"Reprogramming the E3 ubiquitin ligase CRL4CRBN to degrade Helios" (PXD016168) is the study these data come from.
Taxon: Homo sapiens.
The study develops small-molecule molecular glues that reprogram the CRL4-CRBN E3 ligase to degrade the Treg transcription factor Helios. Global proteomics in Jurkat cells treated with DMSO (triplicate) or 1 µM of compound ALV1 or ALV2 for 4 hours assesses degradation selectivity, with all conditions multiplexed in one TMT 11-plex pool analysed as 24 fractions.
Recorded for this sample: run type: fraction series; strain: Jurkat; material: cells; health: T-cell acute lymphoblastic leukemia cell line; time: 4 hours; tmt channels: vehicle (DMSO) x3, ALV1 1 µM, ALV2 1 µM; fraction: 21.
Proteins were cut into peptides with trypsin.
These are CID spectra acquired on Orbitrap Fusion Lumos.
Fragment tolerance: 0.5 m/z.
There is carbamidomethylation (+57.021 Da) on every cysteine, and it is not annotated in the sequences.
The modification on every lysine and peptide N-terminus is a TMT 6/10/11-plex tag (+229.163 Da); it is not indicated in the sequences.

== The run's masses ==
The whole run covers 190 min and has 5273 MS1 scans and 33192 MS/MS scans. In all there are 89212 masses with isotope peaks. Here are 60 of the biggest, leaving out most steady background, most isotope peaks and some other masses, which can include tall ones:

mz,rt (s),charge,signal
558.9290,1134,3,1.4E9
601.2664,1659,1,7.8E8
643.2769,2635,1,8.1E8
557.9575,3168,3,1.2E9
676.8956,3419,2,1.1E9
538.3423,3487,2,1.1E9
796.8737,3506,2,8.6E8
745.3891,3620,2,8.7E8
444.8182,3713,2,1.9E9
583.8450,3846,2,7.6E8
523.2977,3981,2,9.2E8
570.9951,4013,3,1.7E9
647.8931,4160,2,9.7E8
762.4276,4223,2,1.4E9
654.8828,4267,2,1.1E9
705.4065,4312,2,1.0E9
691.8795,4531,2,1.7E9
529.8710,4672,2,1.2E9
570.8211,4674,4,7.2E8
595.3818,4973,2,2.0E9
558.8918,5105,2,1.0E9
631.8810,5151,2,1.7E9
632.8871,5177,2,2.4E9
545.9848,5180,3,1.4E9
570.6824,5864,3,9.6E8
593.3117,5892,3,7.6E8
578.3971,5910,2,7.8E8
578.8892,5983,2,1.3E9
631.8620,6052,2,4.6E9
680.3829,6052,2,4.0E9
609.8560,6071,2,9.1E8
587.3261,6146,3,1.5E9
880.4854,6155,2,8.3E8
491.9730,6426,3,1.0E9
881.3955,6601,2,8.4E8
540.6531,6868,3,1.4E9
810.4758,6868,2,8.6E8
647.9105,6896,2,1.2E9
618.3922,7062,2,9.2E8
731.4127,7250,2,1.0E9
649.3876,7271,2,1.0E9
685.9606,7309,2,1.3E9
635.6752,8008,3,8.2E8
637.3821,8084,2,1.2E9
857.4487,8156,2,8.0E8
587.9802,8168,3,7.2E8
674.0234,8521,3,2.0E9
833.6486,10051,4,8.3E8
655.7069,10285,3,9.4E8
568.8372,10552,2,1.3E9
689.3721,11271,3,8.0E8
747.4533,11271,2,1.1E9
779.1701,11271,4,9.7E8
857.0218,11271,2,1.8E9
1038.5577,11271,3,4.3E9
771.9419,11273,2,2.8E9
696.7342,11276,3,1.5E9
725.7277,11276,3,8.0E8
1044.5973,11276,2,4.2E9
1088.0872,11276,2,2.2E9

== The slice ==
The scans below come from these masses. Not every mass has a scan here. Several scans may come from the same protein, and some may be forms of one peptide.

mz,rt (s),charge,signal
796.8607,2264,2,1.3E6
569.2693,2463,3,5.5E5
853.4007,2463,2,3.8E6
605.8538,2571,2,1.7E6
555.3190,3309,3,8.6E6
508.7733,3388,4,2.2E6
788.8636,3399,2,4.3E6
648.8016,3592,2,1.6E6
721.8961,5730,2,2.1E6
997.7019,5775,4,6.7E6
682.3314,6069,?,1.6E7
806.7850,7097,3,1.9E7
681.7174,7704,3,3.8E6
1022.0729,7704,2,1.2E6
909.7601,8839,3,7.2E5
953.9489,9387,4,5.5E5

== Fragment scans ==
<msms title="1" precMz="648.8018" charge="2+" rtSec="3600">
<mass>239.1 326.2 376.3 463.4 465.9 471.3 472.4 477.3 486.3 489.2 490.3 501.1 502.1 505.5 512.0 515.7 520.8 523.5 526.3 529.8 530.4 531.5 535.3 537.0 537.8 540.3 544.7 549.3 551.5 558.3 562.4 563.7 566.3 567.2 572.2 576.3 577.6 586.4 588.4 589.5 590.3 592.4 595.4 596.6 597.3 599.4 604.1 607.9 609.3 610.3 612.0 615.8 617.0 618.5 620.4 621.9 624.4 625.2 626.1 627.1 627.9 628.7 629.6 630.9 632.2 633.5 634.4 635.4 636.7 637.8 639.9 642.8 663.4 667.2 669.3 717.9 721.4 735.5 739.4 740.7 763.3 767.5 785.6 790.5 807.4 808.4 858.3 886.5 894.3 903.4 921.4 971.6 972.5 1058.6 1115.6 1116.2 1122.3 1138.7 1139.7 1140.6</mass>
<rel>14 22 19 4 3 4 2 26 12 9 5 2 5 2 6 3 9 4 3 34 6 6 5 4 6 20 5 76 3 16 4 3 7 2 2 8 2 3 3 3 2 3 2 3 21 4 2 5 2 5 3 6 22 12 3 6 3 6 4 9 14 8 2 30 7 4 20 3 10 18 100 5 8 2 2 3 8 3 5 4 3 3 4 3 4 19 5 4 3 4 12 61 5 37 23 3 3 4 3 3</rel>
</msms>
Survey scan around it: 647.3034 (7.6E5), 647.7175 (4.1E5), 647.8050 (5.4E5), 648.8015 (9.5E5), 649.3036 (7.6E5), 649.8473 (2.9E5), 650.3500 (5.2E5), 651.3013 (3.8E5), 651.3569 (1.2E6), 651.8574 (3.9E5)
Peptide matches:
* GPSYSSYSGY (confidence 99%)
From: Lymphoid enhancer-binding factor 1 (LEF1, Q9UJU2)
Ion assignments:
* 239.1 = y2
* 326.2 = y3
* 489.2 = y4
* 558.3 = y5-H2O
* 576.3 = y5
* 634.4 = b4
* 635.4 = b4 M+1
* 639.9 = p-H2O^2
* 721.4 = b5
* 790.5 = b6-H2O
* 808.4 = b6
* 971.6 = b7
* 972.5 = b7 M+1
* 1058.6 = b8
* 1115.6 = b9

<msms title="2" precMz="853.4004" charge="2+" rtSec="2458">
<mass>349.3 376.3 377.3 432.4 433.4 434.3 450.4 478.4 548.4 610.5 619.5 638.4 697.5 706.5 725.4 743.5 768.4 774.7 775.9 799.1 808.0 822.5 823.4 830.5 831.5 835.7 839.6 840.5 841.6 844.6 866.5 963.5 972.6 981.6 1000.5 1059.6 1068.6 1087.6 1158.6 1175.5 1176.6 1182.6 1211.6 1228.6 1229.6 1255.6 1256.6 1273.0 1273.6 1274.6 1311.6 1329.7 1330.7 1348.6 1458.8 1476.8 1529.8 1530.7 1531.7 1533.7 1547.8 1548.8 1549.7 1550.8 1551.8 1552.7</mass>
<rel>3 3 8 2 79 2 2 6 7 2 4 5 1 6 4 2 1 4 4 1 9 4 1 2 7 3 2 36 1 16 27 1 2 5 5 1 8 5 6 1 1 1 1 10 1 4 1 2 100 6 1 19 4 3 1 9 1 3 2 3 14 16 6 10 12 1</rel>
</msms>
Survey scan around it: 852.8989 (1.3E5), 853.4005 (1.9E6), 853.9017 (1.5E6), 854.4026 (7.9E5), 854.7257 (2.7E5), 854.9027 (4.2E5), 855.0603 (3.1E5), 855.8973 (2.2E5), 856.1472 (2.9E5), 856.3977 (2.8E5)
Peptide matches:
* FTCSDCSADGK (confidence 99%)
From: Cysteine-rich protein 2-binding protein (KAT14, Q9H8E8)
Ion assignments:
* 349.3 = a1
* 376.3 = y1
* 377.3 = b1
* 433.4 = y2
* 434.3 = y2 M+1
* 450.4 = a2
* 478.4 = b2
* 548.4 = y3
* 610.5 = a3
* 619.5 = y4
* 638.4 = b3
* 706.5 = y5
* 725.4 = b4
* 822.5 = b5-H2O
* 823.4 = b5-H2O M+1
* 840.5 = b5
* 841.6 = b5 M+1
* 844.6 = p-H2O^2
* 866.5 = y6
* 963.5 = y7-H2O
* 981.6 = y7
* 1000.5 = b6
* 1068.6 = y8
* 1087.6 = b7
* 1158.6 = b8
* 1228.6 = y9
* 1229.6 = y9 M+1
* 1255.6 = b9-H2O
* 1256.6 = b9-H2O M+1
* 1273.6 = b9
* 1274.6 = b9 M+1
* 1329.7 = y10
* 1330.7 = b10

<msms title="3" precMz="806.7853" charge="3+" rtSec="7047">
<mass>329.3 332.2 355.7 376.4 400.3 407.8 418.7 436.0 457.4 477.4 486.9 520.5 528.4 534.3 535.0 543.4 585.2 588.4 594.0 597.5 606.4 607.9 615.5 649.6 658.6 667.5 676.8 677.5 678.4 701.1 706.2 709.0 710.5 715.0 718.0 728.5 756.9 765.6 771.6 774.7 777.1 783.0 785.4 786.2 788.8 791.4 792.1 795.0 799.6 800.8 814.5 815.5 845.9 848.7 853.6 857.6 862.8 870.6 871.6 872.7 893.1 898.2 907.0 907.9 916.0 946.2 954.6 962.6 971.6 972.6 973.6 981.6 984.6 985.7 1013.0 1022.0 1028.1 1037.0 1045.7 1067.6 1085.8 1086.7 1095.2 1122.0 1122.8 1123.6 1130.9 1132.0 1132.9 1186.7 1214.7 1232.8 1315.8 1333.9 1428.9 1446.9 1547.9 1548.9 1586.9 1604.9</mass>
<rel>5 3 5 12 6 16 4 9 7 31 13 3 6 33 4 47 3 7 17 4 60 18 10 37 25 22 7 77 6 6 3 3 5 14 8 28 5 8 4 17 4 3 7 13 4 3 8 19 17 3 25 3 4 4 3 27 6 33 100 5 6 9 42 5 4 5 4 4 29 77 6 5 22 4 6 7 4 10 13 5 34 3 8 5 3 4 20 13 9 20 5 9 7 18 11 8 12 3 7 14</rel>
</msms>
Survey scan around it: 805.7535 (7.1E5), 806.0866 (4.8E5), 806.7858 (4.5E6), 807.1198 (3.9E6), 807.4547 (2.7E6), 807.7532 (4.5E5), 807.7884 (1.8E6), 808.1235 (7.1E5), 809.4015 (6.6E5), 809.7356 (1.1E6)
Peptide matches:
* VQASLAANTFTITGHAETK (confidence 99%)
From: Transcription factor BTF3 (BTF3, P20290)
Ion assignments:
* 329.3 = b1
* 376.4 = y1
* 407.8 = y5^2
* 457.4 = b2
* 477.4 = y2
* 486.9 = y7^2
* 528.4 = b3
* 534.3 = b9-H2O^2
* 543.4 = b9^2
* 588.4 = y3-H2O
* 594.0 = y9^2
* 597.5 = b4-H2O
* 606.4 = y3
* 607.9 = b10-H2O^2
* 615.5 = b4
* 658.6 = b11-H2O^2 or y10-H2O^2
* 667.5 = y10^2 or b11^2
* 677.5 = y4
* 678.4 = y4 M+1
* 710.5 = b5-H2O
* 715.0 = b12-H2O^2
* 718.0 = y11^2
* 728.5 = b5
* 771.6 = a6
* 774.7 = b13^2
* 799.6 = b6
* 814.5 = y5
* 815.5 = y5 M+1
* 845.9 = y14^2
* 870.6 = b7
* 871.6 = y6
* 872.7 = y6 M+1
* 898.2 = b16-H2O^2
* 907.0 = b16^2
* 946.2 = y16^2
* 954.6 = y7-H2O
* 962.6 = b17-H2O^2
* 971.6 = b17^2
* 972.6 = y7
* 973.6 = y7 M+1
* 981.6 = y17^2
* 984.6 = b8
* 985.7 = b8 M+1
* 1022.0 = b18^2
* 1045.7 = y18^2
* 1085.8 = y8 or b9
* 1186.7 = y9
* 1232.8 = b10
* 1333.9 = y10 or b11
* 1428.9 = b12-H2O
* 1446.9 = b12
* 1547.9 = b13
* 1586.9 = b14-H2O
* 1604.9 = b14

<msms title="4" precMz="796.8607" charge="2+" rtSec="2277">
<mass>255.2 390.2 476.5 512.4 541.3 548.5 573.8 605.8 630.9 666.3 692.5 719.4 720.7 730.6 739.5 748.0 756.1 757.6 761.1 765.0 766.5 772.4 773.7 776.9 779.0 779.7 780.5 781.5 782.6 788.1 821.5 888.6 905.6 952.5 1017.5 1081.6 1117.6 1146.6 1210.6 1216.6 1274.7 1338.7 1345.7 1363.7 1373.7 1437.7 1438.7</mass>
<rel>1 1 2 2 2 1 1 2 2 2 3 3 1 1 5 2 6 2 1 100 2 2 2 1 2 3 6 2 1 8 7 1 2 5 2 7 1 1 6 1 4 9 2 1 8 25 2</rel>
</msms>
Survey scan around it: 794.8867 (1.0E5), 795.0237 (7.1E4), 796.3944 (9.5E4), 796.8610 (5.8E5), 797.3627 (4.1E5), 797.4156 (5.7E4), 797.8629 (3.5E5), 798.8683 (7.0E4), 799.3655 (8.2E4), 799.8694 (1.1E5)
Peptide matches:
* M(ox)VSEEMEEQVH (confidence 99%)
From: Kinesin-like protein KIF2C (KIF2C, Q99661)
Ion assignments:
* 476.5 = b2
* 512.4 = y4
* 692.5 = b4
* 772.4 = y6
* 788.1 = p-H2O^2
* 821.5 = b5
* 952.5 = b6
* 1081.6 = b7
* 1210.6 = b8
* 1338.7 = b9
* 1437.7 = b10
* 1438.7 = b10 M+1

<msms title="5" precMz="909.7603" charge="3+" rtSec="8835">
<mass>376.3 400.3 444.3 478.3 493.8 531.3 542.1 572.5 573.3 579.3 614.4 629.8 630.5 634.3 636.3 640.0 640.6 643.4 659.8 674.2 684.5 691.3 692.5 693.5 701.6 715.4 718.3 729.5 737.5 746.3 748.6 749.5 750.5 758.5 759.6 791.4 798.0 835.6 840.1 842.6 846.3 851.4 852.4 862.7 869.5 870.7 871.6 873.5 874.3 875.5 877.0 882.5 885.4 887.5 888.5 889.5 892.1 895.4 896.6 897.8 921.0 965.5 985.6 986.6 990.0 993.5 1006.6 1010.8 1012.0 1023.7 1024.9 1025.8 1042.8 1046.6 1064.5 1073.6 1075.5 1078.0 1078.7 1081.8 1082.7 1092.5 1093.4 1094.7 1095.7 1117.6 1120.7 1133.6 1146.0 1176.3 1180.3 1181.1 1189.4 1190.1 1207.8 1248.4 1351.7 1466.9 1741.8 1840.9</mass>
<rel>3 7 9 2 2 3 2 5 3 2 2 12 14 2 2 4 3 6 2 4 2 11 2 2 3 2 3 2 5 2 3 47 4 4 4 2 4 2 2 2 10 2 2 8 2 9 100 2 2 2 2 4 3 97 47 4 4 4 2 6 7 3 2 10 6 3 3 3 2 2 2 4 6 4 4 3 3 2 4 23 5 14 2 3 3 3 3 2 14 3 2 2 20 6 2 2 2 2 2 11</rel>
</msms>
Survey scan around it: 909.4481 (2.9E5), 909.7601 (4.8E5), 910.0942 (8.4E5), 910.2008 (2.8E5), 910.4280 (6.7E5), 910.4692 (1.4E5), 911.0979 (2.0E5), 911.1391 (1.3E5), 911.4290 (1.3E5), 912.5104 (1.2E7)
Peptide matches:
* TFTGLPCNCADQFVPVCGQNGR (confidence 99%)
From: Reversion-inducing cysteine-rich protein with Kazal motifs (RECK, O95980)
Ion assignments:
* 444.3 = y8^2
* 478.3 = b2
* 531.3 = y5
* 579.3 = b3
* 691.3 = y6
* 692.5 = y6 M+1
* 715.4 = y13-H2O^2
* 749.5 = b5
* 750.5 = b5 M+1
* 798.0 = b12^2
* 869.5 = y8-H2O
* 871.6 = b13^2
* 887.5 = y8
* 888.5 = y8 M+1
* 921.0 = b14^2
* 986.6 = y9
* 990.0 = y17^2
* 1006.6 = b7
* 1046.6 = y18^2
* 1120.7 = b8
* 1133.6 = y10
* 1741.8 = b13
* 1840.9 = b14

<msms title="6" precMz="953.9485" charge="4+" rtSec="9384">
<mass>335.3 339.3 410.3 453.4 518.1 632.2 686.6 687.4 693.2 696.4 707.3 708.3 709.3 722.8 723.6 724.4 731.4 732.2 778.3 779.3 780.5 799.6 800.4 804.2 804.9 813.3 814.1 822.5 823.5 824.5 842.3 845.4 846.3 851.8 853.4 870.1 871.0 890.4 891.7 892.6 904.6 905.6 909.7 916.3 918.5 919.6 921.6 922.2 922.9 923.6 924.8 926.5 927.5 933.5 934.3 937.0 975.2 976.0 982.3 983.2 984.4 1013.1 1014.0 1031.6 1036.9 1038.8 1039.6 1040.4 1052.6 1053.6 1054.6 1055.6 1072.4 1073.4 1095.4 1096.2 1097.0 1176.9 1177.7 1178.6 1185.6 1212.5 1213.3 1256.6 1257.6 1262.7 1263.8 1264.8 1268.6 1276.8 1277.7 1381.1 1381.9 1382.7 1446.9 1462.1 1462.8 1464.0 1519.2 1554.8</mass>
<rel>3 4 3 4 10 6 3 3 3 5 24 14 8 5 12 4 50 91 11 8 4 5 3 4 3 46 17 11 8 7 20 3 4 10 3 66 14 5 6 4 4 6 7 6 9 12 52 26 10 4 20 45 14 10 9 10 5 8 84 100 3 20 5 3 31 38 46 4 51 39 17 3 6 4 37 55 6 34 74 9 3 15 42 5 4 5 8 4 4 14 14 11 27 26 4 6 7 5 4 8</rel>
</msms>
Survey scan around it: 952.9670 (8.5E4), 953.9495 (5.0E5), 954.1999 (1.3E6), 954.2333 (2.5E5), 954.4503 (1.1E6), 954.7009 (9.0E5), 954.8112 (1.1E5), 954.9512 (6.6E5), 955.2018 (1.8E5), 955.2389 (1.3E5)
Peptide matches:
* NSEYVTEPIQAYIIPSGDAHQSEYIAPCDCR (confidence 99%)
From: Xaa-Pro aminopeptidase 1 (XPNPEP1, Q9NQW7)
Ion assignments:
* 335.3 = y2
* 707.3 = y5
* 708.3 = y5 M+1
* 778.3 = y6
* 822.5 = b5
* 905.6 = b6-H2O
* 921.6 = y24^3
* 923.6 = b6
* 933.5 = y16^2
* 982.3 = y17^2
* 1038.8 = y18^2
* 1052.6 = b7
* 1053.6 = b7 M+1
* 1095.4 = y19^2 or b18-H2O^2
* 1176.9 = y20^2
* 1212.5 = y21^2
* 1262.7 = b9
* 1381.1 = y24^2

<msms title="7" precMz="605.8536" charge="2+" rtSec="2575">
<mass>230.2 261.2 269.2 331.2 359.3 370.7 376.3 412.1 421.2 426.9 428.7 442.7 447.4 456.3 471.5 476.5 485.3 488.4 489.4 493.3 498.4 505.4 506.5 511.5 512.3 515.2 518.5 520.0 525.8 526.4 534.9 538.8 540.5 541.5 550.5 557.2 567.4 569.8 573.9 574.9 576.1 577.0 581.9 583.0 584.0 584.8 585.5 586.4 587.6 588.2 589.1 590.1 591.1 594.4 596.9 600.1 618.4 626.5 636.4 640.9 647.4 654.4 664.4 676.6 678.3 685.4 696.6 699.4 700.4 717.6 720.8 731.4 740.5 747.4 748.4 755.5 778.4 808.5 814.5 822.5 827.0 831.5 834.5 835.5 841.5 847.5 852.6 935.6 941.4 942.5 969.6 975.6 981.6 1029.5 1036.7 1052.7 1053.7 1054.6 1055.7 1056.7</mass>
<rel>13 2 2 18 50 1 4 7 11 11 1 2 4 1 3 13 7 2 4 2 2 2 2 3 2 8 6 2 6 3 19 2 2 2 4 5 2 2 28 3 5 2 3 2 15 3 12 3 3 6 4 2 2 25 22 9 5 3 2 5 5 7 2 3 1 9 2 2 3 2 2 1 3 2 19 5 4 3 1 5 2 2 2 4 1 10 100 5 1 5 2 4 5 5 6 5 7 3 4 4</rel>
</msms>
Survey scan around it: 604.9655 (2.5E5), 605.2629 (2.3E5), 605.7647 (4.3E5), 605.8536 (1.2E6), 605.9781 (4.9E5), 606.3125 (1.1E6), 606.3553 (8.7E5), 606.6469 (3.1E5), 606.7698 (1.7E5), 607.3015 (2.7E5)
Peptide matches:
* EPPTPALTR (confidence 80%)
From: mRNA (2'-O-methyladenosine-N(6)-)-methyltransferase (PCIF1, Q9H4Z3), if the peptide is right
Ion assignments:
* 331.2 = a1
* 359.3 = b1
* 426.9 = y8^2
* 596.9 = p-H2O^2
* 636.4 = b4-H2O
* 654.4 = b4
* 755.5 = y7
* 822.5 = b6
* 834.5 = y8-H2O
* 835.5 = y8-NH3
* 852.6 = y8
* 935.6 = b7
* 1036.7 = b8

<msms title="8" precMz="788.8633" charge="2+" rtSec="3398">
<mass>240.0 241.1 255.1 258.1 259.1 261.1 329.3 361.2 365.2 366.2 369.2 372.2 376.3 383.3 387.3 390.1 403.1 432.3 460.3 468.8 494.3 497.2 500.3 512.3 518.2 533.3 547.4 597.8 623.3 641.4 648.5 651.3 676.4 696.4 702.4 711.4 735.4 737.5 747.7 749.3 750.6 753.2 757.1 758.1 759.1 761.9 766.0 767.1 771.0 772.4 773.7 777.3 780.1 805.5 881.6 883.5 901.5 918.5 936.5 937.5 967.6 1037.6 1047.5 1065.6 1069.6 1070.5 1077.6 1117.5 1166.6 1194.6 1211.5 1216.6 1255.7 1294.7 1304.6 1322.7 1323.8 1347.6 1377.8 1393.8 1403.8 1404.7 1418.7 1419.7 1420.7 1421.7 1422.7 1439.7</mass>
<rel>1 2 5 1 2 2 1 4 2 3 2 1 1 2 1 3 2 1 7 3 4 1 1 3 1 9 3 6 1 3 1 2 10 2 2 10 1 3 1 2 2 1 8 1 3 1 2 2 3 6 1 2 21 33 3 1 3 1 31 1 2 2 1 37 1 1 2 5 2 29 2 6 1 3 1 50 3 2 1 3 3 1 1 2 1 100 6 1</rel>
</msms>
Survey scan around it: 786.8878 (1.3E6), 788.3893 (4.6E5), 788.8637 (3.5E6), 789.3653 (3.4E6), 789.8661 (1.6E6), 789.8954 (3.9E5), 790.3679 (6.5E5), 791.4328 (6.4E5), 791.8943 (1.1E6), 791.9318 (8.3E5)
Relative to scan 4, this peptide measures about 15.99 Da lighter. Recurring here: that scan's y4 and y6. Shifted by that mass: that scan's b2 to 460.3, b4 to 676.4, b5 to 805.5, b6 to 936.5, b7 to 1065.6.
Peptide matches:
* MVSEEMEEQVH (confidence 99%)
From: Kinesin-like protein KIF2C (KIF2C, Q99661)
Ion assignments:
* 255.1 = y2
* 361.2 = b1
* 366.2 = y3-NH3
* 460.3 = b2
* 494.3 = y4-H2O
* 512.3 = y4
* 547.4 = b3
* 641.4 = y5
* 676.4 = b4
* 772.4 = y6
* 780.1 = p-H2O^2
* 805.5 = b5
* 901.5 = y7
* 936.5 = b6
* 937.5 = b6 M+1
* 1065.6 = b7
* 1117.5 = y9
* 1194.6 = b8
* 1216.6 = y10
* 1294.7 = a9
* 1322.7 = b9
* 1323.8 = b9 M+1
* 1393.8 = a10
* 1403.8 = b10-H2O
* 1421.7 = b10
* 1422.7 = b10 M+1

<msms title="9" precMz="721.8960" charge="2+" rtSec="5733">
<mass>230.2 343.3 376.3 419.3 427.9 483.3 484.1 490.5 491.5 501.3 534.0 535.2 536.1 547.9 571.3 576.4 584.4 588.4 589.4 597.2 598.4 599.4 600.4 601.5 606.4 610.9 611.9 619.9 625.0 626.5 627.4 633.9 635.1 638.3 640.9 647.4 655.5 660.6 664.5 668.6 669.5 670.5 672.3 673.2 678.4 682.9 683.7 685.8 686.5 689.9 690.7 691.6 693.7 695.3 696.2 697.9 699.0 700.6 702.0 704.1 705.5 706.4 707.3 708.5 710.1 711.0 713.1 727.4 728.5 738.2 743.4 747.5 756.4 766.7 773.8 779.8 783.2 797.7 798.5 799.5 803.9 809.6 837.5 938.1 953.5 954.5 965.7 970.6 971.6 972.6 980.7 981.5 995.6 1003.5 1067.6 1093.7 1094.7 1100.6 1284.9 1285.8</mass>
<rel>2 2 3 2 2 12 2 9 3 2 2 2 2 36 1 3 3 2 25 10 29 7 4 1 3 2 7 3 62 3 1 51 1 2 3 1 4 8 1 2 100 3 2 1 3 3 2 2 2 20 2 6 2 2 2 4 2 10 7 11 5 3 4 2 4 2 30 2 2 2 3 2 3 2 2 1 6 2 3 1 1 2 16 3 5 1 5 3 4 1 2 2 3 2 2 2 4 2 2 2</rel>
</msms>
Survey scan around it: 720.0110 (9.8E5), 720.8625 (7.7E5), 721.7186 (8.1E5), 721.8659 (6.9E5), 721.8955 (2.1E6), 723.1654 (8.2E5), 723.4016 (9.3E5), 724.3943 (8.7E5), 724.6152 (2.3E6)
Peptide matches:
* LFPLHQETAAS (confidence 99%)
From: Kinesin heavy chain isoform 5A (KIF5A, Q12840)
Ion assignments:
* 483.3 = b6^2
* 490.5 = b2
* 491.5 = b2 M+1
* 547.9 = b7^2
* 588.4 = y6-H2O
* 589.4 = b8-H2O^2 or y6-NH3
* 598.4 = b8^2
* 606.4 = y6
* 625.0 = b9-H2O^2
* 633.9 = b9^2
* 660.6 = b10-H2O^2
* 669.5 = b10^2
* 700.6 = b4
* 713.1 = p-H2O^2
* 743.4 = y7
* 837.5 = b5
* 953.5 = y9
* 954.5 = y9 M+1
* 965.7 = b6
* 1094.7 = b7

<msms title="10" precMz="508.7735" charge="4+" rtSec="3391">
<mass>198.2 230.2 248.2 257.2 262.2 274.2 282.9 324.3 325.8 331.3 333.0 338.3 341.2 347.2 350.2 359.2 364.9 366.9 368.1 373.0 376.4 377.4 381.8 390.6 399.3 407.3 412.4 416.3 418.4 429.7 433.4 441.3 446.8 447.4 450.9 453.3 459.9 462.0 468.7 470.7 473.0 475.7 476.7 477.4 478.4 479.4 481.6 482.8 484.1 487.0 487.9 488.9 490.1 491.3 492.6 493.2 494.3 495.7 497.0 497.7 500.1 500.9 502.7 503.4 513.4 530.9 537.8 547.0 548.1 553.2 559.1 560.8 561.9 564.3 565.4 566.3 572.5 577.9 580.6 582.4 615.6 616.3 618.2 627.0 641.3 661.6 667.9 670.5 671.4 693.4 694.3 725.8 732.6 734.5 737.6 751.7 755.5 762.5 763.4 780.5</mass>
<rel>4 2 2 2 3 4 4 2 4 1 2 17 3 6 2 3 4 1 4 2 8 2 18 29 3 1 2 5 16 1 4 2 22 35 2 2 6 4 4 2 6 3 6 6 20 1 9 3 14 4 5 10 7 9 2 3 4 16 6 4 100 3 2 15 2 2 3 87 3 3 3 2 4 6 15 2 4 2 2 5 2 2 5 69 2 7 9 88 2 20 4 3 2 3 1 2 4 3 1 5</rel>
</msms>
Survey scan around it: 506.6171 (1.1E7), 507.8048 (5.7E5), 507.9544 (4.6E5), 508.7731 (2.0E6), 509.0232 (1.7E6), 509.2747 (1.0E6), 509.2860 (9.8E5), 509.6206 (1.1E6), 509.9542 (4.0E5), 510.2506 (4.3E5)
Peptide matches:
* TFSQSCSLLEHHK (confidence 99%)
From: Zinc finger protein with KRAB and SCAN domains 4 (ZKSCAN4, Q969J2)
Ion assignments:
* 376.4 = y1
* 377.4 = y1 M+1
* 418.4 = y8^3
* 446.8 = y5^2
* 447.4 = y9^3
* 478.4 = b2
* 479.4 = b2 M+1
* 503.4 = y6^2
* 547.0 = y7^2
* 565.4 = b3
* 566.3 = b3 M+1
* 627.0 = y8^2
* 670.5 = y9^2
* 693.4 = b4
* 694.3 = b4 M+1
* 780.5 = b5

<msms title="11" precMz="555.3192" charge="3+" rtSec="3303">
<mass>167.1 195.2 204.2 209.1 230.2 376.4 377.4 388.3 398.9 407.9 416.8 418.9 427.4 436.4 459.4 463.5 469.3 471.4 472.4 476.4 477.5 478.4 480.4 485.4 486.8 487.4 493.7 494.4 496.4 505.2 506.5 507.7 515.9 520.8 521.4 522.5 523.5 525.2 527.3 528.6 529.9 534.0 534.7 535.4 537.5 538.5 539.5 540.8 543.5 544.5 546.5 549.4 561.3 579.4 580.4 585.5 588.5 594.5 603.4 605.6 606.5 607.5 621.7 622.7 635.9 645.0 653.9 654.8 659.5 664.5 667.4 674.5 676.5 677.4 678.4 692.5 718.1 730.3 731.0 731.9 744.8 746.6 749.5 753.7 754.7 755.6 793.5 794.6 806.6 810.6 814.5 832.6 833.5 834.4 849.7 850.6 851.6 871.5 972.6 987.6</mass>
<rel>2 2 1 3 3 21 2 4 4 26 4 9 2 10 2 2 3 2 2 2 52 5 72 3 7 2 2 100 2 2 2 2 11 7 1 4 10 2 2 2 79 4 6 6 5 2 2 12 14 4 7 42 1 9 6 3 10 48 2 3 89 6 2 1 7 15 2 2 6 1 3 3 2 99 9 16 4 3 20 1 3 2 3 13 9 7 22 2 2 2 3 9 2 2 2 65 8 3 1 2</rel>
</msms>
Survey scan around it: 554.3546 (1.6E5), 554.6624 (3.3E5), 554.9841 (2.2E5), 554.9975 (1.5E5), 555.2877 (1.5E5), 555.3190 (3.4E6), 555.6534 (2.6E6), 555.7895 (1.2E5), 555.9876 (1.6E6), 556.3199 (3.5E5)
Against scan 3, the neutral mass is about 754.40 Da lighter. Shared peaks include that scan's y1, y2, y3, y4, y5, y5^2, y6 and y7^2. Moved by the same mass, divided by the ion's charge: that scan's b12 to 692.5 (b4 here), b13 to 793.5 (b5 here), b14 to 850.6 (b6 here), b16^2 to 529.9 (b8^2 here), b18^2 to 645.0 (b10^2 here).
Peptide matches:
* TFTITGHAETK (confidence 99%)
From: Transcription factor BTF3 (BTF3, P20290)
Ion assignments:
* 376.4 = y1
* 377.4 = y1 M+1
* 407.9 = y5^2
* 436.4 = y6^2
* 459.4 = y2-H2O
* 477.5 = y2
* 486.8 = y7^2
* 494.4 = b7^2
* 529.9 = b8^2
* 543.5 = y8^2
* 549.4 = p-H2O^3
* 579.4 = b3
* 588.5 = y3-H2O
* 606.5 = y3
* 607.5 = y3 M+1
* 645.0 = b10^2
* 659.5 = y4-H2O
* 667.4 = y10^2
* 674.5 = b4-H2O
* 677.4 = y4
* 678.4 = y4 M+1
* 692.5 = b4
* 793.5 = b5
* 794.6 = b5 M+1
* 814.5 = y5
* 832.6 = b6-H2O
* 833.5 = b6-H2O M+1
* 850.6 = b6
* 851.6 = b6 M+1
* 871.5 = y6

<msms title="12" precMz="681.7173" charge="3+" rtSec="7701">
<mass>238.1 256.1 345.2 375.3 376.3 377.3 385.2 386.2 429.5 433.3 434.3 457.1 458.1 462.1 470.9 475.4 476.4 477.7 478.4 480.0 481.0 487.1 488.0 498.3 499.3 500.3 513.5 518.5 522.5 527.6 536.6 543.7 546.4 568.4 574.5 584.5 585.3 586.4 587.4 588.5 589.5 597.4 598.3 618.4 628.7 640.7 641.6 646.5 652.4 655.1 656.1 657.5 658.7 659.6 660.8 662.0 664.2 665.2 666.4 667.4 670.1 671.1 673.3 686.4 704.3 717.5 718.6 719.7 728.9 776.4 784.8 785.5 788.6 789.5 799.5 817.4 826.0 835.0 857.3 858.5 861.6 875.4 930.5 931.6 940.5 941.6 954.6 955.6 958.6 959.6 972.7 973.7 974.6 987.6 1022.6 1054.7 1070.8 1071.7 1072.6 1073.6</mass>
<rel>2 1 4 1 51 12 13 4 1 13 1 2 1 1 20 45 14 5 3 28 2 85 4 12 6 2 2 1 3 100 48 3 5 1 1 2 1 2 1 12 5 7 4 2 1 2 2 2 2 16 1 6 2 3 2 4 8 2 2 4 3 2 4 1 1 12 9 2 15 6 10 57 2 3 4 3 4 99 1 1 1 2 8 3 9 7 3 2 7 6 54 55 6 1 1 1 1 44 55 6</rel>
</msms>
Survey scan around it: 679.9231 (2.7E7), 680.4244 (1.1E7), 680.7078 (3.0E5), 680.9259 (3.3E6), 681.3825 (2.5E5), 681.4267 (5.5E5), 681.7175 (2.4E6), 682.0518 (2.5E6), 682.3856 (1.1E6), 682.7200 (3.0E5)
Peptide matches:
* DPGSVGDTIPSAELVK (confidence 99%)
From: Proteasome activator complex subunit 4 (PSME4, Q14997)
Ion assignments:
* 345.2 = b1
* 376.3 = y1
* 377.3 = y1 M+1
* 470.9 = b8-H2O^2
* 475.4 = y2
* 476.4 = y2 M+1
* 480.0 = b8^2
* 487.1 = y7^2
* 527.6 = b9-H2O^2
* 536.6 = b9^2
* 586.4 = b4
* 588.5 = y3
* 589.5 = y3 M+1
* 655.1 = b12-H2O^2
* 664.2 = b12^2
* 717.5 = y4
* 784.8 = b14^2
* 788.6 = y5
* 930.5 = a8
* 940.5 = b8-H2O
* 954.6 = y7-H2O
* 958.6 = b8
* 972.7 = y7
* 1071.7 = b9

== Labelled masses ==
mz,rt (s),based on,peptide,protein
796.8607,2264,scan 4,M(ox)VSEEMEEQVH,KIF2C
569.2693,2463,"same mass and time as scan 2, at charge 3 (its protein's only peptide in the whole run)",FTCSDCSADGK,KAT14 (rests on one peptide)
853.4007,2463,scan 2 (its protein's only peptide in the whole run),FTCSDCSADGK,KAT14 (rests on one peptide)
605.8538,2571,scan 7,EPPTPALTR (uncertain),"PCIF1, if the peptide is right"
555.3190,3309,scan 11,TFTITGHAETK,BTF3
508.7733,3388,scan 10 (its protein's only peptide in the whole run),TFSQSCSLLEHHK,ZKSCAN4 (rests on one peptide)
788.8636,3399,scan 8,MVSEEMEEQVH,KIF2C
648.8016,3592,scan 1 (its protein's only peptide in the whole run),GPSYSSYSGY,LEF1 (rests on one peptide)
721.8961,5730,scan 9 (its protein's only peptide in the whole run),LFPLHQETAAS,KIF5A (rests on one peptide)
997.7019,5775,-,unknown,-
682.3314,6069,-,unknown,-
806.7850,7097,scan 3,VQASLAANTFTITGHAETK,BTF3
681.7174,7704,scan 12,DPGSVGDTIPSAELVK,PSME4
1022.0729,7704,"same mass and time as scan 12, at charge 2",DPGSVGDTIPSAELVK,PSME4
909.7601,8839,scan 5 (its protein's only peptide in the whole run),TFTGLPCNCADQFVPVCGQNGR,RECK (rests on one peptide)
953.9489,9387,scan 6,NSEYVTEPIQAYIIPSGDAHQSEYIAPCDCR,XPNPEP1

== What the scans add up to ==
- Scans 3 and 11: 2 peptides of Transcription factor BTF3 (BTF3, P20290). These scans cover residues 123-141 of its 206 residues.